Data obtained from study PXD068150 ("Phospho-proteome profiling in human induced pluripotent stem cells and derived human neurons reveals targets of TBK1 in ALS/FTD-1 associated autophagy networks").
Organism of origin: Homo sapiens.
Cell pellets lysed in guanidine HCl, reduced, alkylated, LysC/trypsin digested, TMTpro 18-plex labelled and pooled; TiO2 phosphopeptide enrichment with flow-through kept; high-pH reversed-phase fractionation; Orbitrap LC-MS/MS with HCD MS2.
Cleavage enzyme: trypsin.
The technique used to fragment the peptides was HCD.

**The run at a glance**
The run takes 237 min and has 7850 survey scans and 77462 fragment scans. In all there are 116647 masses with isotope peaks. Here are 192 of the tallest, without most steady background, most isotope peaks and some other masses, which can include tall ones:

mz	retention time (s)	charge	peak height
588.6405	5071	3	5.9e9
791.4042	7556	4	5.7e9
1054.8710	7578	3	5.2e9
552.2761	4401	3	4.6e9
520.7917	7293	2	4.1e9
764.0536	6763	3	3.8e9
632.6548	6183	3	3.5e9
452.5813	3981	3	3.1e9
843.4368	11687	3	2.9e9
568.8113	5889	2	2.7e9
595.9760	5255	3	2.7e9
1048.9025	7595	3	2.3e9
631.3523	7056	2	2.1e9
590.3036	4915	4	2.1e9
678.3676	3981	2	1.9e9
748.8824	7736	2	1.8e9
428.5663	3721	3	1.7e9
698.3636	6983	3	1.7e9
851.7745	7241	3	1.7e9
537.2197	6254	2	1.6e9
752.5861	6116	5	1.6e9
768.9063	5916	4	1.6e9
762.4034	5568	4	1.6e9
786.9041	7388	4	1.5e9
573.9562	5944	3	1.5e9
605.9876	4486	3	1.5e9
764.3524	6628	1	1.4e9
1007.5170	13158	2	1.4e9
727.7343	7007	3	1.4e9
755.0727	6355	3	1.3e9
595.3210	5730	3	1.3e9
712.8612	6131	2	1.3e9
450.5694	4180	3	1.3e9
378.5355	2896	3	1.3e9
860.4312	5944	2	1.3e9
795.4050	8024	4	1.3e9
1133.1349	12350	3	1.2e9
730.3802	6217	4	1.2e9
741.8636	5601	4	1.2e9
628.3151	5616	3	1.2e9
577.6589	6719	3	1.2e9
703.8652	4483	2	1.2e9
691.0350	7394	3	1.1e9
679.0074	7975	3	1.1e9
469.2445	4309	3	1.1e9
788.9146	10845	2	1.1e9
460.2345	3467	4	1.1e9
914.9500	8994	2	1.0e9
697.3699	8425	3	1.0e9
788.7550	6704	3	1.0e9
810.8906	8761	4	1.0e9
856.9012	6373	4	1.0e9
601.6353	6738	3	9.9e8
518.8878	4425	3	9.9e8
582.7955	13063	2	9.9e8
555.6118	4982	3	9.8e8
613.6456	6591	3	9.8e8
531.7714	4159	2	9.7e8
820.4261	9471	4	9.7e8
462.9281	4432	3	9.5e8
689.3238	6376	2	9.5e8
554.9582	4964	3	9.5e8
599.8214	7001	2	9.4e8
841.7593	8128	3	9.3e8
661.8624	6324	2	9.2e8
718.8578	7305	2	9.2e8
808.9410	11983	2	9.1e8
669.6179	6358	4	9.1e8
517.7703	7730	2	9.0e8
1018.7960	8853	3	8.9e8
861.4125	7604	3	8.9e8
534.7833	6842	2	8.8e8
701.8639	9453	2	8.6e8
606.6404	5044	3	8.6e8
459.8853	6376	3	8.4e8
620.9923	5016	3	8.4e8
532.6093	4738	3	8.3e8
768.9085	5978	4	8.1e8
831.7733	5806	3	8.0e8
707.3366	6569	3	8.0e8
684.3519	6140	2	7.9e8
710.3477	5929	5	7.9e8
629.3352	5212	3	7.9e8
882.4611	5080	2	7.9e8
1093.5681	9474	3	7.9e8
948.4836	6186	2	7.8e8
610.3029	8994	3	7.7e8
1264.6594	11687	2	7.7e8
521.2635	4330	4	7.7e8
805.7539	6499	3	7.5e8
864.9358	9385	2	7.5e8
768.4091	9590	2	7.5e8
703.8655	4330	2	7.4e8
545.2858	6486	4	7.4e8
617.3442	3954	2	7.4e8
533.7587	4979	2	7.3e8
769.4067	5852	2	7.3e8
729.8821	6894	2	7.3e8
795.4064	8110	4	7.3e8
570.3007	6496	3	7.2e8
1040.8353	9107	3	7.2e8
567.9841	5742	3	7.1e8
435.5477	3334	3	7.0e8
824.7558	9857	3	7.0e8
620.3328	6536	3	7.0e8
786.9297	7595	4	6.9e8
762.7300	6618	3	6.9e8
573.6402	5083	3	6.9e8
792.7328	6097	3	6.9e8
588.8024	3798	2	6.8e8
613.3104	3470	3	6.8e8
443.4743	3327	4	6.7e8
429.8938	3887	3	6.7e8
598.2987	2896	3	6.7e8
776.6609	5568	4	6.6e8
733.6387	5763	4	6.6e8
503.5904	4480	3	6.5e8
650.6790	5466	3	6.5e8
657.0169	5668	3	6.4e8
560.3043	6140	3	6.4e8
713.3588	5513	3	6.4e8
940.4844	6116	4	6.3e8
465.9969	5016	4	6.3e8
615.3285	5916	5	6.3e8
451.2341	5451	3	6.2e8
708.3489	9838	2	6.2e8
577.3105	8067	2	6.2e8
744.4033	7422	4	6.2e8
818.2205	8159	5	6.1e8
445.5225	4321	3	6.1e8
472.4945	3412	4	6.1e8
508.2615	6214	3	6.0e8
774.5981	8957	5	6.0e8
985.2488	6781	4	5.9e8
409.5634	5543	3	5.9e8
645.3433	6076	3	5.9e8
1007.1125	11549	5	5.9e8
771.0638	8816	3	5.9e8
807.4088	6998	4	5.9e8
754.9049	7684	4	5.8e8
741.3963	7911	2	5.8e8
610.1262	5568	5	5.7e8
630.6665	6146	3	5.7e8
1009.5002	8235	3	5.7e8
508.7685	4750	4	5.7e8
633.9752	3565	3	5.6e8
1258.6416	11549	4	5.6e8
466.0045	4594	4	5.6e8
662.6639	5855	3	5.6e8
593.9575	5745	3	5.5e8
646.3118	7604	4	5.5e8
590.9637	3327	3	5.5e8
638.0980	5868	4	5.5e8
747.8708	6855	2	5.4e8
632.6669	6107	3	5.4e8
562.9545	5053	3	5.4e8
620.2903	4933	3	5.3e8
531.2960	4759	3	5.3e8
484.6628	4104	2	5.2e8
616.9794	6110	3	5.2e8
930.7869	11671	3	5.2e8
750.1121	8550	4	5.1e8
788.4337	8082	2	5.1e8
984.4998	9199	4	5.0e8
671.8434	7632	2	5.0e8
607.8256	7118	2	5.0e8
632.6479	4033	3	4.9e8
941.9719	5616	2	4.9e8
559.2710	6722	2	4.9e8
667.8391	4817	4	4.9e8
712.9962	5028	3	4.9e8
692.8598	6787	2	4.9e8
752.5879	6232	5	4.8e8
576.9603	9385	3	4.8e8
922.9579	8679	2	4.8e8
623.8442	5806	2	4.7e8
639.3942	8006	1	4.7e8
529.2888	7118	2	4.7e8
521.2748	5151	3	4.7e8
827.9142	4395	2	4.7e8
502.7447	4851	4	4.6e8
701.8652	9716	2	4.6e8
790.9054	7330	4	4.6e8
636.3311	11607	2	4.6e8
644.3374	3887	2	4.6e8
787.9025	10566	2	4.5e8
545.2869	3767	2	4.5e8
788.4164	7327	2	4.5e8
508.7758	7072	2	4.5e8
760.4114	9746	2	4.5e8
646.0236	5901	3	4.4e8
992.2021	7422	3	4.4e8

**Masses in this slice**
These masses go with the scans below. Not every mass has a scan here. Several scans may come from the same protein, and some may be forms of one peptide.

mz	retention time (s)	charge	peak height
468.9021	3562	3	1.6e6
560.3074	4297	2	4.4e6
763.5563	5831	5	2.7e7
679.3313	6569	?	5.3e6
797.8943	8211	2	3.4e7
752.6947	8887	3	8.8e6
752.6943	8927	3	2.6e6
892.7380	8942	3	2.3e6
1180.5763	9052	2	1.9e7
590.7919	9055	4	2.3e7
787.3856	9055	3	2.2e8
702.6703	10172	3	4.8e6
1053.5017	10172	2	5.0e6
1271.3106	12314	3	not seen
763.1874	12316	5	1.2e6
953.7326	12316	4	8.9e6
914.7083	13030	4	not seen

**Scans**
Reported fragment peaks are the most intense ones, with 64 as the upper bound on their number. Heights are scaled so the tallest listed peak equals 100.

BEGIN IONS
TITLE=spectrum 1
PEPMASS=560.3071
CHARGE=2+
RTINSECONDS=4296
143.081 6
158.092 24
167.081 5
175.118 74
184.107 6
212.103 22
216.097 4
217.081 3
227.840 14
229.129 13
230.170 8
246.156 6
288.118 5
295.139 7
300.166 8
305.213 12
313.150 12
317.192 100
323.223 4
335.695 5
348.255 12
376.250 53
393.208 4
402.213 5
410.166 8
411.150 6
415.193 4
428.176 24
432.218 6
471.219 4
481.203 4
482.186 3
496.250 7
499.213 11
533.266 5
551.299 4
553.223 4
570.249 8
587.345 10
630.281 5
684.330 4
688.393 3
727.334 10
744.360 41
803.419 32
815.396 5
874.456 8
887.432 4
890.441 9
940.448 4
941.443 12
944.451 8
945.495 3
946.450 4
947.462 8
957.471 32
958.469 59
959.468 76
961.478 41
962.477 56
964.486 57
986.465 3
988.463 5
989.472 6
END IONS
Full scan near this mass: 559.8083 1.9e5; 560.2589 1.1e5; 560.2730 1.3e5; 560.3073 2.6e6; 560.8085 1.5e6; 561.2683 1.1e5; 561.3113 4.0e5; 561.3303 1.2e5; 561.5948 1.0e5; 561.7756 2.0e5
Call: (tmtpro)-APNTDAAR (high, 99%)
Peak labels: 143.081 int. AA, 158.092 y1-NH3, 175.118 y1, 184.107 int. PN-CO, 212.103 int. PN, 216.097 int. NT, 217.081 int. TD, 229.129 y2-NH3, 246.156 y2, 288.118 int. TDA, 295.139 int. PNT-H2O, 300.166 y3-NH3, 305.213 whole tag, 313.150 int. PNT, 317.192 y3, 348.255 a1, 376.250 b1, 415.193 y4-NH3, 428.176 int. PNTD, 432.218 y4, 499.213 int. PNTDA, 533.266 y5, 551.299 precursor-H2O(2+), 570.249 int. PNTDAA, 587.345 b3, 630.281 y6-NH3, 688.393 b4, 727.334 y7-NH3, 744.360 y7, 803.419 b5, 874.456 b6, 945.495 b7

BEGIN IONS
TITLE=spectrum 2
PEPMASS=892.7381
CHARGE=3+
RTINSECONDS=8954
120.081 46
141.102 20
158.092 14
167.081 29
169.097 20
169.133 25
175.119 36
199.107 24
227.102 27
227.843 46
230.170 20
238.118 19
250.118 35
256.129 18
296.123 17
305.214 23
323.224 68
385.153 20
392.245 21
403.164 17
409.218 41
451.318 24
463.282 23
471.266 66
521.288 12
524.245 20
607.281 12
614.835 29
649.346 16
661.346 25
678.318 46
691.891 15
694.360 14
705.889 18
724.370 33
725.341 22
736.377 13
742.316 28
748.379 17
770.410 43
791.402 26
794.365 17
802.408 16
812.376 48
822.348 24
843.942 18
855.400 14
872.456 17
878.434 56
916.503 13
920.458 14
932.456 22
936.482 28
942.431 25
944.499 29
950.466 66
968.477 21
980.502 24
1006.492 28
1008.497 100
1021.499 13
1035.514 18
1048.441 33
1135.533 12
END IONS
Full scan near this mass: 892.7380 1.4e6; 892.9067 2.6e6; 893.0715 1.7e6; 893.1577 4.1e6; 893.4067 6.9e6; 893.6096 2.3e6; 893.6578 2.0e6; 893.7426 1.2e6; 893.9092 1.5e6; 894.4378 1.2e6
Call: (tmtpro)-SAM(ox)DSPVPASM(ox)FAPEPSS(ph)PGAAR (medium, 80%); (tmtpro)-SAM(ox)DSPVPASM(ox)FAPEPS(ph)SPGAAR (very low, 10%)
Same sequence; the site is what is uncertain.
Peak labels, assuming the first: 120.081 immonium F, 158.092 y1-NH3, 175.119 y1, 238.118 int. PAS-H2O, 256.129 int. PAS, 305.214 whole tag, 392.245 b1, 403.164 y8-NH3(2+), 463.282 b2, 471.266 y5, 661.346 b4-CH4SO, 724.370 y8-H3PO4, 725.341 b4, 748.379 b5-CH4SO, 794.365 b5-H2O, 812.376 b5, 822.348 y8, 944.499 b7-CH4SO, 950.466 y10-H3PO4, 980.502 a7, 1008.497 b7, 1021.499 y11-H3PO4, 1048.441 y10

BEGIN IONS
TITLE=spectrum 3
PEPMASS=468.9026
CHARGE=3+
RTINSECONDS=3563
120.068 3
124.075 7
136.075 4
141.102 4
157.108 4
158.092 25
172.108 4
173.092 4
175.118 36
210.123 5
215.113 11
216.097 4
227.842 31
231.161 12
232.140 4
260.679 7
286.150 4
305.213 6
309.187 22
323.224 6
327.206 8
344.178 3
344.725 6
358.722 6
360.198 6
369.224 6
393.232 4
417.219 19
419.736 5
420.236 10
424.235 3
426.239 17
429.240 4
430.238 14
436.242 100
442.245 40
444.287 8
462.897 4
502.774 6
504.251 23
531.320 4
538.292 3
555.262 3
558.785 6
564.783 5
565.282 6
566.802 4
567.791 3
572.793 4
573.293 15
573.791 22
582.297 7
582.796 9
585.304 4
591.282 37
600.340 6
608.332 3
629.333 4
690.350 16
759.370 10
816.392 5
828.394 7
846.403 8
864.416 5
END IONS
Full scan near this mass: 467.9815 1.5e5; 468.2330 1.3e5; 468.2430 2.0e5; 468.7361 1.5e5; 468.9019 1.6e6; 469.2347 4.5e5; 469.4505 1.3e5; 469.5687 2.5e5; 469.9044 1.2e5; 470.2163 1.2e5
Call: (tmtpro)-RSS(ph)VSSGGAGR (fairly high, 95%)
Peak labels: 157.108 y1-H2O, 158.092 y1-NH3, 175.118 y1, 215.113 y2-NH3, 231.161 b1(2+), 232.140 y2, 286.150 y3-NH3, 305.213 whole tag, 309.187 b3-H3PO4(2+), 358.722 b4-H3PO4(2+), 360.198 y4, 417.219 y5, 436.242 precursor-H3PO4(3+), 462.897 precursor-H2O(3+), 502.774 b8-H3PO4(2+), 504.251 y6, 531.320 b2-NH3, 538.292 b9-H3PO4(2+), 566.802 b10-H3PO4(2+), 591.282 y7, 690.350 y8, 759.370 y9-H3PO4, 846.403 y10-H3PO4

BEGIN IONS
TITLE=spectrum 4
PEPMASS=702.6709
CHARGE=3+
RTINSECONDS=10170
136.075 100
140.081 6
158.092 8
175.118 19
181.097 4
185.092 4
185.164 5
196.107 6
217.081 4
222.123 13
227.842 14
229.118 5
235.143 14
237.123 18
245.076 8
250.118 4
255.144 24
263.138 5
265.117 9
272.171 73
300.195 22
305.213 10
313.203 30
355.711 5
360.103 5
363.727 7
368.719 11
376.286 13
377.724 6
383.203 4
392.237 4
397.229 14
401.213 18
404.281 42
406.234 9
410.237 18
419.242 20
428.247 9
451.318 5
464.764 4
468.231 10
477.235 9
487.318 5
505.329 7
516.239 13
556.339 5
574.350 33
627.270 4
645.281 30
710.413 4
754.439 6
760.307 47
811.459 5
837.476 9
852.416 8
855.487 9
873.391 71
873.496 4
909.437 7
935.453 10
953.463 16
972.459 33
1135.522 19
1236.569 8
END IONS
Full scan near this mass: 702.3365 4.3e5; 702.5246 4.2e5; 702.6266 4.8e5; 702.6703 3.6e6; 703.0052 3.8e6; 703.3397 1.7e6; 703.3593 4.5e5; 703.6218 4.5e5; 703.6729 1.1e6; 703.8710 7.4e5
Call: (tmtpro)-VTS(ph)PTTYVLDEDEPR (high, 98%)
Peak labels: 136.075 immonium Y, 158.092 y1-NH3, 175.118 y1, 217.081 int. DE-CO, 229.118 int. LD, 235.143 int. YV-CO, 237.123 int. TY-CO, 245.076 int. DE, 255.144 y2-NH3, 263.138 int. YV, 265.117 int. TY, 272.171 y2, 305.213 whole tag, 360.103 int. DED, 376.286 a1, 383.203 y3-H2O, 401.213 y3, 404.281 b1, 487.318 b2-H2O, 505.329 b2, 516.239 y4, 574.350 b3-H3PO4, 627.270 y5-H2O, 645.281 y5, 760.307 y6, 852.416 b5-H2O, 873.391 y7, 873.496 b6-H3PO4, 953.463 b6-H2O, 972.459 y8, 1135.522 y9, 1236.569 y10

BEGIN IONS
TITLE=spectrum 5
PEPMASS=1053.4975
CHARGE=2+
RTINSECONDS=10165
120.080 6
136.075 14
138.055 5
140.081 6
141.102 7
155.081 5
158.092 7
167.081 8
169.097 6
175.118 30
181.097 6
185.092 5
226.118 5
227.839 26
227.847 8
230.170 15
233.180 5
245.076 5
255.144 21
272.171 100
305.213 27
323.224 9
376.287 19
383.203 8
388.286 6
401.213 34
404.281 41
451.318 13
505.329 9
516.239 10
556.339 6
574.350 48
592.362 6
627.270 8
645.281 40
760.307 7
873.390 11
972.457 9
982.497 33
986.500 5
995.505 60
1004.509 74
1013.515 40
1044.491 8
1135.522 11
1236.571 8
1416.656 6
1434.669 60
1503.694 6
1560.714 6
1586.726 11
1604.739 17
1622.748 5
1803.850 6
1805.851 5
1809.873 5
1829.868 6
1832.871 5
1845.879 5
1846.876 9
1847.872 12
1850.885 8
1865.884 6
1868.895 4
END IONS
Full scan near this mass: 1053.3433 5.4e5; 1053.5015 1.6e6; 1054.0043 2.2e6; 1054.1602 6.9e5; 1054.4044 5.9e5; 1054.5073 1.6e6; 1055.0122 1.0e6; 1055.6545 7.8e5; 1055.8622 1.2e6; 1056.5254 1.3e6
The same neutral mass as scan 4, at another charge and at about the same time. The peaks in common include that scan's y3, y4, y5, y6, y7, y8, y9 and y10.
Call: (tmtpro)-VTS(ph)PTTYVLDEDEPR (fairly high, 95%)
Peak labels: 136.075 immonium Y, 158.092 y1-NH3, 175.118 y1, 245.076 int. DE, 255.144 y2-NH3, 272.171 y2, 305.213 whole tag, 376.287 a1, 383.203 y3-H2O, 401.213 y3, 404.281 b1, 505.329 b2, 516.239 y4, 574.350 b3-H3PO4, 627.270 y5-H2O, 645.281 y5, 760.307 y6, 873.390 y7, 972.457 y8, 1004.509 precursor-H3PO4(2+), 1044.491 precursor-H2O(2+), 1135.522 y9, 1236.571 y10, 1416.656 y12-H2O, 1434.669 y12, 1503.694 y13-H3PO4, 1604.739 y14-H3PO4

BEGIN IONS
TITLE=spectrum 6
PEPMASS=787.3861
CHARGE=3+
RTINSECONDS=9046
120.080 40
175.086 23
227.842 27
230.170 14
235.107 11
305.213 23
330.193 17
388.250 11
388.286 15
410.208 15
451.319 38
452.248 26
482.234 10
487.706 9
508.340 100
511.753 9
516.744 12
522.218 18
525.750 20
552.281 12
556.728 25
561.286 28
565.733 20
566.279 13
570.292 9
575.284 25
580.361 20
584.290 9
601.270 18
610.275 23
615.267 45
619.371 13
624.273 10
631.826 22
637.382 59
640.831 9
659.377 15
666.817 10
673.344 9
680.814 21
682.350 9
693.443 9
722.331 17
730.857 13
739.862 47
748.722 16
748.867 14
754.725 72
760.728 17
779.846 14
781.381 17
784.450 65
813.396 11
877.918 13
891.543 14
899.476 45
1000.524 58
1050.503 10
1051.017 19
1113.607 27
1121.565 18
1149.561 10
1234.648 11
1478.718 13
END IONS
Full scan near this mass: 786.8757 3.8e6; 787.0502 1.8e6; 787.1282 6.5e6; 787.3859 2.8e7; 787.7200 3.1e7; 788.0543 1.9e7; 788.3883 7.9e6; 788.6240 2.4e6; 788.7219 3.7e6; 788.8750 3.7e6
Call: (tmtpro)-RES(ph)C(cam)GSSVLTDFEGK(tmtpro) (high, 99%)
Peak labels: 120.080 immonium F, 305.213 whole tag, 330.193 b3-H3PO4(2+), 410.208 b4-H3PO4(2+), 451.319 y1, 482.234 b6-H3PO4(2+), 487.706 b5(2+), 508.340 y2, 522.218 b6-H2O(2+), 525.750 b7-H3PO4(2+), 565.733 b7-H2O(2+), 575.284 b8-H3PO4(2+), 615.267 b8-H2O(2+), 619.371 y3-H2O, 624.273 b8(2+), 631.826 b9-H3PO4(2+), 637.382 y3, 659.377 b3-H3PO4, 680.814 b9(2+), 682.350 b10-H3PO4(2+), 722.331 b10-H2O(2+), 739.862 b11-H3PO4(2+), 754.725 precursor-H3PO4(3+), 779.846 b11-H2O(2+), 781.381 precursor-H2O(3+), 784.450 y4, 813.396 b12-H3PO4(2+), 877.918 b13-H3PO4(2+), 899.476 y5, 1000.524 y6, 1113.607 y7, 1149.561 b8-H3PO4, 1478.718 b11-H3PO4

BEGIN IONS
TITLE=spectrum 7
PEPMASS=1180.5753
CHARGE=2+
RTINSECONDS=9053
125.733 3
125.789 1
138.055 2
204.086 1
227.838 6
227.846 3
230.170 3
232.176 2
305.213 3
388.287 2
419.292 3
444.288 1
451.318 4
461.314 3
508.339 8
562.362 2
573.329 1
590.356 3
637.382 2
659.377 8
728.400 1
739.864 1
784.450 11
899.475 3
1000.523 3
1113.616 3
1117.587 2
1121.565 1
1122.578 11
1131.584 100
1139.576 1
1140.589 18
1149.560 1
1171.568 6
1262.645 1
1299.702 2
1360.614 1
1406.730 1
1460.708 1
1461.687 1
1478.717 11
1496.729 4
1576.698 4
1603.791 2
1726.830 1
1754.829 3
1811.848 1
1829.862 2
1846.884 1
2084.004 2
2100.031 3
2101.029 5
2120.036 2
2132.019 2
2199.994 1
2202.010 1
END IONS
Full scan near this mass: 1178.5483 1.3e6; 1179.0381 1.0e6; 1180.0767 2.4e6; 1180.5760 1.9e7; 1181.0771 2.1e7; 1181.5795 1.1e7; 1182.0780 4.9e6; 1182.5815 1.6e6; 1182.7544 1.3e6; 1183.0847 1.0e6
Same neutral mass as scan 6, at another charge and at about the same time. Shared peaks include scan 6's y1, y2, y3, y4, y5, y6 and y7.
Call: (tmtpro)-RES(ph)C(cam)GSSVLTDFEGK(tmtpro) (fairly high, 95%)
Peak labels: 305.213 whole tag, 451.318 y1, 461.314 b1, 508.339 y2, 562.362 a2, 573.329 b2-NH3, 590.356 b2, 637.382 y3, 659.377 b3-H3PO4, 739.864 b11-H3PO4(2+), 784.450 y4, 899.475 y5, 1000.523 y6, 1113.616 y7, 1131.584 precursor-H3PO4(2+), 1149.560 b8-H3PO4, 1171.568 precursor-H2O(2+), 1262.645 b9-H3PO4, 1299.702 y9, 1360.614 b9, 1478.717 b11-H3PO4, 1576.698 b11, 1603.791 y12, 1754.829 b13-H3PO4, 1811.848 b14-H3PO4

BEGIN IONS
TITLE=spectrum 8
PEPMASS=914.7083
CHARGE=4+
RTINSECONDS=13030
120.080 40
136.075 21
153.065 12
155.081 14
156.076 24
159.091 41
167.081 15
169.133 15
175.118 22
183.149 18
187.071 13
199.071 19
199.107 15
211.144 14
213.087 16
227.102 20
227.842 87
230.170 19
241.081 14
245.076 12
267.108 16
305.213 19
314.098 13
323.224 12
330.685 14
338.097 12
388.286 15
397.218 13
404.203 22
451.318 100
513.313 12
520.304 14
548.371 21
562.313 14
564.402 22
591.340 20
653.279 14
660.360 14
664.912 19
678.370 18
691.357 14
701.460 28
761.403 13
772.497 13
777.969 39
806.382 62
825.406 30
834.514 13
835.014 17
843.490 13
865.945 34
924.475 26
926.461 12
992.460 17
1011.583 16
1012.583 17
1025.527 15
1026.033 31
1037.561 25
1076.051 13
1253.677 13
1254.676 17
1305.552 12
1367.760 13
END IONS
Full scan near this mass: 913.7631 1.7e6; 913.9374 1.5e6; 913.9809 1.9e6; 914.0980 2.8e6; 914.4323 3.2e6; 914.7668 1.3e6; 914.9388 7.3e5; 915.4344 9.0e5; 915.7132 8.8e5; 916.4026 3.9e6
Call: (tmtpro)-AADEDWDS(ph)ELEDDLLGEDLLSGK(tmtpro)K(tmtpro) (fairly high, 90%)
Peak labels: 159.091 immonium W, 305.213 whole tag, 451.318 y1, 562.313 b3, 691.357 b4, 777.969 y9(2+), 806.382 b5, 834.514 y10(2+), 835.014 y10(2+) 13C, 992.460 b6, 1305.552 b9-H3PO4

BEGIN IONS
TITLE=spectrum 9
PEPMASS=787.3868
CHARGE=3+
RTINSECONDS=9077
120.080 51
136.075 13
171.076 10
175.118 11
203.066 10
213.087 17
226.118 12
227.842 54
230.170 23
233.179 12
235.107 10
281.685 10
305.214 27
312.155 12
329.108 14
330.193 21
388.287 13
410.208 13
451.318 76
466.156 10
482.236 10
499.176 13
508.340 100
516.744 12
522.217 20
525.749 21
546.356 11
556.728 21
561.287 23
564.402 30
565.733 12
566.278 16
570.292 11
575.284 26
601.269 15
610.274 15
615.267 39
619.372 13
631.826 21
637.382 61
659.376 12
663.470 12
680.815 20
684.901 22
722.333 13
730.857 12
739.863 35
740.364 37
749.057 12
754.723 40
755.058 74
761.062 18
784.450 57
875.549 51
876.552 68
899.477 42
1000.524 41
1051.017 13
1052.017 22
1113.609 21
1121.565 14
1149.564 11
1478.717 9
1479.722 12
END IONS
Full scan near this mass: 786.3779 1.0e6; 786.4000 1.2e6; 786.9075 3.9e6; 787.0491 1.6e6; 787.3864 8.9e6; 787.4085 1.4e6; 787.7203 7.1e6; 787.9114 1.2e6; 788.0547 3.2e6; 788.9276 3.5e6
The same precursor as scan 6. Shared peaks include that scan's b9(2+), y1, y2, y3, y4, y5, y6 and y7.
Call: (tmtpro)-RES(ph)C(cam)GSSVLTDFEGK(tmtpro) (high, 98%)
Peak labels: 120.080 immonium F, 305.214 whole tag, 330.193 b3-H3PO4(2+), 410.208 b4-H3PO4(2+), 451.318 y1, 482.236 b6-H3PO4(2+), 508.340 y2, 522.217 b6-H2O(2+), 525.749 b7-H3PO4(2+), 565.733 b7-H2O(2+), 575.284 b8-H3PO4(2+), 615.267 b8-H2O(2+), 619.372 y3-H2O, 631.826 b9-H3PO4(2+), 637.382 y3, 659.376 b3-H3PO4, 680.815 b9(2+), 722.333 b10-H2O(2+), 739.863 b11-H3PO4(2+), 740.364 b11-H3PO4(2+) 13C, 754.723 precursor-H3PO4(3+), 755.058 precursor-H3PO4(3+) 13C, 784.450 y4, 899.477 y5, 1000.524 y6, 1113.609 y7, 1149.564 b8-H3PO4, 1478.717 b11-H3PO4, 1479.722 b11-H3PO4 13C

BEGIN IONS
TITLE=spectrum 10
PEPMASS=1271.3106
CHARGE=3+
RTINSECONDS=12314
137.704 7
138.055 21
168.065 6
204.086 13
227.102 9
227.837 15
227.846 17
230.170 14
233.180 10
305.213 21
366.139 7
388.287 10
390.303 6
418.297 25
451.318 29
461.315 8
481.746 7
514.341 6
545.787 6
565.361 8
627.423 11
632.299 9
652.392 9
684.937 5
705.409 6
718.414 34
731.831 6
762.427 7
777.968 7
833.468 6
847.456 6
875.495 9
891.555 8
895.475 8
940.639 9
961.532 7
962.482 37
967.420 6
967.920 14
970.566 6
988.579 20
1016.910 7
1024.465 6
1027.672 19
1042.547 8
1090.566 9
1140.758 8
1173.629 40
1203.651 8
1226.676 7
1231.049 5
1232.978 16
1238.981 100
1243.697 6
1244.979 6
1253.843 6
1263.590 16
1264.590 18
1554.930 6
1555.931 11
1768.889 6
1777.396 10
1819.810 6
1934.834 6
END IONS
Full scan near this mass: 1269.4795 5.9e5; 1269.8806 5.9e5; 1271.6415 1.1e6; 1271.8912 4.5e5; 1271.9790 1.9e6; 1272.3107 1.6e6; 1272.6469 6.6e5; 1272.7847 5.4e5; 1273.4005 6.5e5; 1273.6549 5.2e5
Against scan 8, the neutral mass is about 156.11 Da heavier. Recurring here: that scan's y1 and y9(2+). Shifted by that mass: that scan's b3 to 718.414 (b4 here), b4 to 847.456 (b5 here), b5 to 962.482 (b6 here).
Call: (tmtpro)-RAADEDWDS(ph)ELEDDLLGEDLLSGK(tmtpro)K(tmtpro) (high, 99%)
Peak labels: 305.213 whole tag, 451.318 y1, 461.315 b1, 481.746 b6(2+), 514.341 y4(2+), 627.423 y6(2+), 632.299 b8(2+), 684.937 y7(2+), 718.414 b4, 777.968 y9(2+), 847.456 b5, 940.639 y3, 962.482 b6, 967.420 b14-H3PO4(2+), 967.920 b14-H3PO4(2+) 13C, 1027.672 y4, 1140.758 y5, 1231.049 b19-H3PO4(2+), 1253.843 y6, 1263.590 b8, 1264.590 b8 13C, 1554.930 y9, 1555.931 y9 13C

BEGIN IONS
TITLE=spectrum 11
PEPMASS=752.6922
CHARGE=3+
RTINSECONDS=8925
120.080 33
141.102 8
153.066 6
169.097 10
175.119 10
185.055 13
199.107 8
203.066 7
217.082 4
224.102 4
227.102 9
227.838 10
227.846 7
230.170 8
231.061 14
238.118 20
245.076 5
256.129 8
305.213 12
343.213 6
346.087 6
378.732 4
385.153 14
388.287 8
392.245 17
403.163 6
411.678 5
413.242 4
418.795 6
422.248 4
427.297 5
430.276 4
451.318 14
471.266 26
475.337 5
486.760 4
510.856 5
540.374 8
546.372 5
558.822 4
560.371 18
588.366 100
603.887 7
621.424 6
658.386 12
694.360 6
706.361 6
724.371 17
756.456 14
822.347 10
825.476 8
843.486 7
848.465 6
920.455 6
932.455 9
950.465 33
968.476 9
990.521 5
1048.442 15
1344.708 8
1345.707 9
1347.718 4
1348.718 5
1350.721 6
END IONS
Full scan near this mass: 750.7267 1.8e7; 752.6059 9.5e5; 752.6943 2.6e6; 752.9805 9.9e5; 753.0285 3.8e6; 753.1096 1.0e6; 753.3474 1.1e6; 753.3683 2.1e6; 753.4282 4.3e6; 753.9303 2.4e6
Call: (tmtpro)-SPVPASM(ox)FAPEPSS(ph)PGAAR (fairly high, 90%); (tmtpro)-SPVPASM(ox)FAPEPS(ph)SPGAAR (very low, 10%)
Same sequence; the site is what is uncertain.
Peak labels, assuming the first: 120.080 immonium F, 141.102 int. PA-CO, 169.097 int. PA, 175.119 y1, 199.107 int. PE-CO, 227.102 int. PE, 238.118 int. PAS-H2O, 256.129 int. PAS, 305.213 whole tag, 392.245 b1, 403.163 y8-NH3(2+), 411.678 y8(2+), 471.266 y5, 560.371 a3, 588.366 b3, 724.371 y8-H3PO4, 756.456 b5, 822.347 y8, 825.476 b6-H2O, 843.486 b6, 950.465 y10-H3PO4, 990.521 b7, 1048.442 y10

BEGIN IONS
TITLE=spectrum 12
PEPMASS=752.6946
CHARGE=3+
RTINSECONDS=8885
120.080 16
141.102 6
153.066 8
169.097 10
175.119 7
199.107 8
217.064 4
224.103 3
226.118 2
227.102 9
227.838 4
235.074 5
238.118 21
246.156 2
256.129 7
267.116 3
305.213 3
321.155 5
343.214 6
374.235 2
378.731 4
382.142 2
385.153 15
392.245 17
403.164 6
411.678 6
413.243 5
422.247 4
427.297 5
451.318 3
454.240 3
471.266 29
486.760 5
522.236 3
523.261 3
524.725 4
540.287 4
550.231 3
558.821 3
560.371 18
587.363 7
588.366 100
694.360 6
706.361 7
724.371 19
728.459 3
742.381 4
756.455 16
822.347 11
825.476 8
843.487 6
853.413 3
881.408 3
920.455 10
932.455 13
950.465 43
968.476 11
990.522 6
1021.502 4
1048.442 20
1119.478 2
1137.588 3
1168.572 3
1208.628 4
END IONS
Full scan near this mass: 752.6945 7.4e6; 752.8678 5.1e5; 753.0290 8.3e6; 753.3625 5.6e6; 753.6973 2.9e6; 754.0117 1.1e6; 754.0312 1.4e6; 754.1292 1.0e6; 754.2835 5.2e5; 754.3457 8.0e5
The same precursor as scan 11. The peaks in common include scan 11's b5, b6, b7, y1, y5, y8, y8(2+) and y10.
Call: (tmtpro)-SPVPASM(ox)FAPEPSS(ph)PGAAR (fairly high, 90%); (tmtpro)-SPVPASM(ox)FAPEPS(ph)SPGAAR (very low, 5%)
Same sequence; the site is what is uncertain.
Peak labels, assuming the first: 120.080 immonium F, 141.102 int. PA-CO, 169.097 int. PA, 175.119 y1, 199.107 int. PE-CO, 217.064 int. SM(ox)-H2O, 226.118 int. PGA, 227.102 int. PE, 235.074 int. SM(ox), 238.118 int. PAS-H2O, 246.156 y2, 256.129 int. PAS, 305.213 whole tag, 382.142 int. SM(ox)F, 392.245 b1, 403.164 y8-NH3(2+), 411.678 y8(2+), 454.240 y5-NH3, 471.266 y5, 524.725 y10(2+), 540.287 y6-H3PO4, 550.231 int. PASM(ox)F, 560.371 a3, 588.366 b3, 724.371 y8-H3PO4, 728.459 a5, 756.455 b5, 822.347 y8, 825.476 b6-H2O, 843.487 b6, 853.413 y9-H3PO4, 950.465 y10-H3PO4, 990.522 b7, 1021.502 y11-H3PO4, 1048.442 y10, 1119.478 y11, 1137.588 b8, 1168.572 y12-H3PO4, 1208.628 b9

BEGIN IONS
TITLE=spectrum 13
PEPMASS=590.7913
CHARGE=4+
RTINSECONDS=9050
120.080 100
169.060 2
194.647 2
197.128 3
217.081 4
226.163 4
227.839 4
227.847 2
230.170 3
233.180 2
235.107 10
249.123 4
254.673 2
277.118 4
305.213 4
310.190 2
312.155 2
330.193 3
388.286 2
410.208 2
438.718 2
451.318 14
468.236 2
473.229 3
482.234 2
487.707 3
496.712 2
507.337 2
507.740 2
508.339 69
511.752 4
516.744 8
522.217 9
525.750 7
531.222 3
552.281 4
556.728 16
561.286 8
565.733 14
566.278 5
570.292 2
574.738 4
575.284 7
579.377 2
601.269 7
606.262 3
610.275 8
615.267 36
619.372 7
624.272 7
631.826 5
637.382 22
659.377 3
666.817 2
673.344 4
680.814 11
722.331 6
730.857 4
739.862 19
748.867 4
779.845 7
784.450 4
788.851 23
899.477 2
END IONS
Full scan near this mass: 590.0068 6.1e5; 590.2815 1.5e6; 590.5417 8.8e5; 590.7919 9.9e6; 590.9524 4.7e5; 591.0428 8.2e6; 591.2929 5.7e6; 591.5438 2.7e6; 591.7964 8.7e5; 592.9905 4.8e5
Same neutral mass as scan 7, in a different charge state and at about the same time. Recurring here: scan 7's y1, y2, y3, y4 and y5.
Call: (tmtpro)-RES(ph)C(cam)GSSVLTDFEGK(tmtpro) (high, 99%)
Peak labels: 120.080 immonium F, 217.081 int. TD, 226.163 y1(2+), 249.123 int. FE-CO, 254.673 y2(2+), 277.118 int. FE, 305.213 whole tag, 310.190 y3-H2O(2+), 330.193 b3-H3PO4(2+), 410.208 b4-H3PO4(2+), 438.718 b5-H3PO4(2+), 451.318 y1, 482.234 b6-H3PO4(2+), 487.707 b5(2+), 508.339 y2, 522.217 b6-H2O(2+), 525.750 b7-H3PO4(2+), 531.222 b6(2+), 565.733 b7-H2O(2+), 574.738 b7(2+), 575.284 b8-H3PO4(2+), 615.267 b8-H2O(2+), 619.372 y3-H2O, 624.272 b8(2+), 631.826 b9-H3PO4(2+), 637.382 y3, 659.377 b3-H3PO4, 680.814 b9(2+), 722.331 b10-H2O(2+), 739.862 b11-H3PO4(2+), 779.845 b11-H2O(2+), 784.450 y4, 788.851 b11(2+), 899.477 y5

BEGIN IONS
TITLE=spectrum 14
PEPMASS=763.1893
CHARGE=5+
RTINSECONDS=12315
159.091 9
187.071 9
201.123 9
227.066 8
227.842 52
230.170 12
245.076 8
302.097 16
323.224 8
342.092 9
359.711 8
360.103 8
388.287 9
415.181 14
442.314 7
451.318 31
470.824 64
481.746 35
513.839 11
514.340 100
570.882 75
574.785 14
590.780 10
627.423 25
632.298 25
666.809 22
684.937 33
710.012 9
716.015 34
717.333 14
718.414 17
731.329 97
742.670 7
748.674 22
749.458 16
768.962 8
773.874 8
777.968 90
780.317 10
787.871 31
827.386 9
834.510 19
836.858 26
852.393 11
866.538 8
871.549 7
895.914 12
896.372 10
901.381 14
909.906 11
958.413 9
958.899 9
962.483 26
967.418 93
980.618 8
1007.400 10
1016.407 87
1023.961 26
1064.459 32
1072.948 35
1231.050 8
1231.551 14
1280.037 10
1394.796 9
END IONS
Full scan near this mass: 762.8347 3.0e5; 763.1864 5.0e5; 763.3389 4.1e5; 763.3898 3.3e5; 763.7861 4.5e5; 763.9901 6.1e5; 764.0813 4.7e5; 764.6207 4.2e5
The same neutral mass as scan 10, at another charge and at about the same time. Shared peaks include that scan's b6, b6(2+), b8(2+), y1, y4(2+), y6(2+), y7(2+) and y9(2+).
Call: (tmtpro)-RAADEDWDS(ph)ELEDDLLGEDLLSGK(tmtpro)K(tmtpro) (high, 99%)
Peak labels: 159.091 immonium W, 187.071 int. AD, 201.123 int. LS, 227.066 int. DE-H2O, 245.076 int. DE, 302.097 int. GED, 342.092 int. DED-H2O, 359.711 b4(2+), 360.103 int. DED, 415.181 int. LGED, 442.314 y2(2+), 451.318 y1, 470.824 y3(2+), 481.746 b6(2+), 514.340 y4(2+), 570.882 y5(2+), 574.785 b7(2+), 627.423 y6(2+), 632.298 b8(2+), 666.809 b9-H3PO4(2+), 684.937 y7(2+), 718.414 b4, 731.329 b10-H3PO4(2+), 749.458 y8(2+), 768.962 y9-H2O(2+), 777.968 y9(2+), 780.317 b10(2+), 787.871 b11-H3PO4(2+), 834.510 y10(2+), 836.858 b11(2+), 852.393 b12-H3PO4(2+), 901.381 b12(2+), 909.906 b13-H3PO4(2+), 958.899 b13(2+), 962.483 b6, 967.418 b14-H3PO4(2+), 1007.400 b14-H2O(2+), 1016.407 b14(2+), 1023.961 b15-H3PO4(2+), 1072.948 b15(2+), 1231.050 b19-H3PO4(2+), 1231.551 b19-H3PO4(2+) 13C, 1280.037 b19(2+)

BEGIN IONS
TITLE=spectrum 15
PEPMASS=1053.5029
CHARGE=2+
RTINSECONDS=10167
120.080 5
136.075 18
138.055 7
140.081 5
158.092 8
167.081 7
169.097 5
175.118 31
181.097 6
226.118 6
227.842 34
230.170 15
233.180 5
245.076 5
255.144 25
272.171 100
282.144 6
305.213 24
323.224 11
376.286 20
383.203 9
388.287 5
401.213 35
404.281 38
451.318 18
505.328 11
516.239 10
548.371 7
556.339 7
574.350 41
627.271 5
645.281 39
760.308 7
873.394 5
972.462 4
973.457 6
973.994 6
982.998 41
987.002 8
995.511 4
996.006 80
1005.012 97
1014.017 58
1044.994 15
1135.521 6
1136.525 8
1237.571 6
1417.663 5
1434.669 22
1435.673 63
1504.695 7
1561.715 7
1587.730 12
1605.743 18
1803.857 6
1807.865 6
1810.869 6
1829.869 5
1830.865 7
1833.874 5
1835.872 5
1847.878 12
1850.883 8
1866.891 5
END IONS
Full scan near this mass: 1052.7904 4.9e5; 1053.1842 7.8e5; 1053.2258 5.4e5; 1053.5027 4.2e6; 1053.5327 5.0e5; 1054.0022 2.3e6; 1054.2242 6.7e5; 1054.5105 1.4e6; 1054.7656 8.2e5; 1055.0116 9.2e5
Same neutral mass as scan 4, in a different charge state and at about the same time. The peaks in common include scan 4's y2, y3, y4, y5, y6, y7, y8 and y9.
Call: (tmtpro)-VTS(ph)PTTYVLDEDEPR (high, 99%)
Peak labels: 136.075 immonium Y, 158.092 y1-NH3, 175.118 y1, 245.076 int. DE, 255.144 y2-NH3, 272.171 y2, 305.213 whole tag, 376.286 a1, 383.203 y3-H2O, 401.213 y3, 404.281 b1, 505.328 b2, 516.239 y4, 574.350 b3-H3PO4, 627.271 y5-H2O, 645.281 y5, 760.308 y6, 873.394 y7, 972.462 y8, 1044.994 precursor-NH3(2+), 1135.521 y9, 1136.525 y9 13C, 1434.669 y12

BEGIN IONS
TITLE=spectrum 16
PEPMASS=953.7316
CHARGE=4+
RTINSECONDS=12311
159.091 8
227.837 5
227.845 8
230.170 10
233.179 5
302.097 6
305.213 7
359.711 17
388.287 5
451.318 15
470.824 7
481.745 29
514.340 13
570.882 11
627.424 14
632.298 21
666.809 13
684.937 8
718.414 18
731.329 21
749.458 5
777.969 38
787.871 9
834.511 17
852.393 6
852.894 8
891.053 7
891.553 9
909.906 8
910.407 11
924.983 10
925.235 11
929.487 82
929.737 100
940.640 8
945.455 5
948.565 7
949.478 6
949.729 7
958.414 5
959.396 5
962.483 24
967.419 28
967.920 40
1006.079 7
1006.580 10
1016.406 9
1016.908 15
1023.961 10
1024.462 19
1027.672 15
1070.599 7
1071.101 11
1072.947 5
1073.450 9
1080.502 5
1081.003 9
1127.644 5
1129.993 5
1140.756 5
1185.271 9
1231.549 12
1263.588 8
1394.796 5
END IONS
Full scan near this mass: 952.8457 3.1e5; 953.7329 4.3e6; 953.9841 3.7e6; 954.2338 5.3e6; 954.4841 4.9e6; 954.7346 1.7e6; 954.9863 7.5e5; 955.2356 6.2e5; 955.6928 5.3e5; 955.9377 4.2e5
The same neutral mass as scan 10, in a different charge state and at about the same time. Recurring here: scan 10's y1, y3, y4, y4(2+), y5, y6(2+), y7(2+) and y9(2+).
Call: (tmtpro)-RAADEDWDS(ph)ELEDDLLGEDLLSGK(tmtpro)K(tmtpro) (high, 99%)
Peak labels: 159.091 immonium W, 302.097 int. GED, 305.213 whole tag, 359.711 b4(2+), 451.318 y1, 470.824 y3(2+), 481.745 b6(2+), 514.340 y4(2+), 570.882 y5(2+), 627.424 y6(2+), 632.298 b8(2+), 666.809 b9-H3PO4(2+), 684.937 y7(2+), 718.414 b4, 731.329 b10-H3PO4(2+), 749.458 y8(2+), 777.969 y9(2+), 787.871 b11-H3PO4(2+), 834.511 y10(2+), 852.393 b12-H3PO4(2+), 852.894 b12-H3PO4(2+) 13C, 891.053 y11(2+), 891.553 y11(2+) 13C, 909.906 b13-H3PO4(2+), 910.407 b13-H3PO4(2+) 13C, 940.640 y3, 945.455 b6-NH3, 948.565 y12(2+), 949.478 precursor-NH3(4+), 949.729 precursor-NH3(4+) 13C, 962.483 b6, 967.419 b14-H3PO4(2+), 967.920 b14-H3PO4(2+) 13C, 1006.079 y13(2+), 1006.580 y13(2+) 13C, 1016.406 b14(2+), 1016.908 b14(2+) 13C, 1023.961 b15-H3PO4(2+), 1024.462 b15-H3PO4(2+) 13C, 1027.672 y4, 1070.599 y14(2+), 1071.101 y14(2+) 13C, 1072.947 b15(2+), 1073.450 b15(2+) 13C, 1080.502 b16-H3PO4(2+), 1081.003 b16-H3PO4(2+) 13C, 1140.756 y5, 1263.588 b8

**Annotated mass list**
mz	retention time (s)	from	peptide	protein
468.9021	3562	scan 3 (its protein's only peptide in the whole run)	(tmtpro)-RSS(ph)VSSGGAGR	NDC80 (rests on one peptide)
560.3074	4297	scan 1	(tmtpro)-APNTDAAR	ZNF185
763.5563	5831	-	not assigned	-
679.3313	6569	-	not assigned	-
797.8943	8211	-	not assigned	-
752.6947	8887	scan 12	(tmtpro)-SPVPASM(ox)FAPEPSS(ph)PGAAR (site uncertain)	GTPBP1
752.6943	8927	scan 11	(tmtpro)-SPVPASM(ox)FAPEPSS(ph)PGAAR (site uncertain)	GTPBP1
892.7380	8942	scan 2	(tmtpro)-SAM(ox)DSPVPASM(ox)FAPEPSS(ph)PGAAR (site uncertain)	GTPBP1
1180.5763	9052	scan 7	(tmtpro)-RES(ph)C(cam)GSSVLTDFEGK(tmtpro)	ZNF185
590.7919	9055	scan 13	(tmtpro)-RES(ph)C(cam)GSSVLTDFEGK(tmtpro)	ZNF185
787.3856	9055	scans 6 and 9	(tmtpro)-RES(ph)C(cam)GSSVLTDFEGK(tmtpro)	ZNF185
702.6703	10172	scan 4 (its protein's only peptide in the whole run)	(tmtpro)-VTS(ph)PTTYVLDEDEPR	AGTPBP1 (rests on one peptide)
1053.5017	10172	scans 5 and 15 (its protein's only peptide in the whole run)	(tmtpro)-VTS(ph)PTTYVLDEDEPR	AGTPBP1 (rests on one peptide)
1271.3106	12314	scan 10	(tmtpro)-RAADEDWDS(ph)ELEDDLLGEDLLSGK(tmtpro)K(tmtpro)	RBM33
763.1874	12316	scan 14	(tmtpro)-RAADEDWDS(ph)ELEDDLLGEDLLSGK(tmtpro)K(tmtpro)	RBM33
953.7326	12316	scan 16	(tmtpro)-RAADEDWDS(ph)ELEDDLLGEDLLSGK(tmtpro)K(tmtpro)	RBM33
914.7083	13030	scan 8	(tmtpro)-AADEDWDS(ph)ELEDDLLGEDLLSGK(tmtpro)K(tmtpro)	RBM33

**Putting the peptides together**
- Scans 1, 6, 7, 9 and 13: 2 peptides of Zinc finger protein 185 (ZNF185, O15231). These scans cover residues 333-340 and 463-477 of its 689 residues.
- Scans 2, 11 and 12: 2 peptides of GTP-binding protein 1 (GTPBP1, O00178). These scans cover residues 8-30 of its 669 residues.
- Scans 8, 10, 14 and 16: 2 peptides of RNA-binding protein 33 (RBM33, Q96EV2). These scans cover residues 33-57 of its 1170 residues.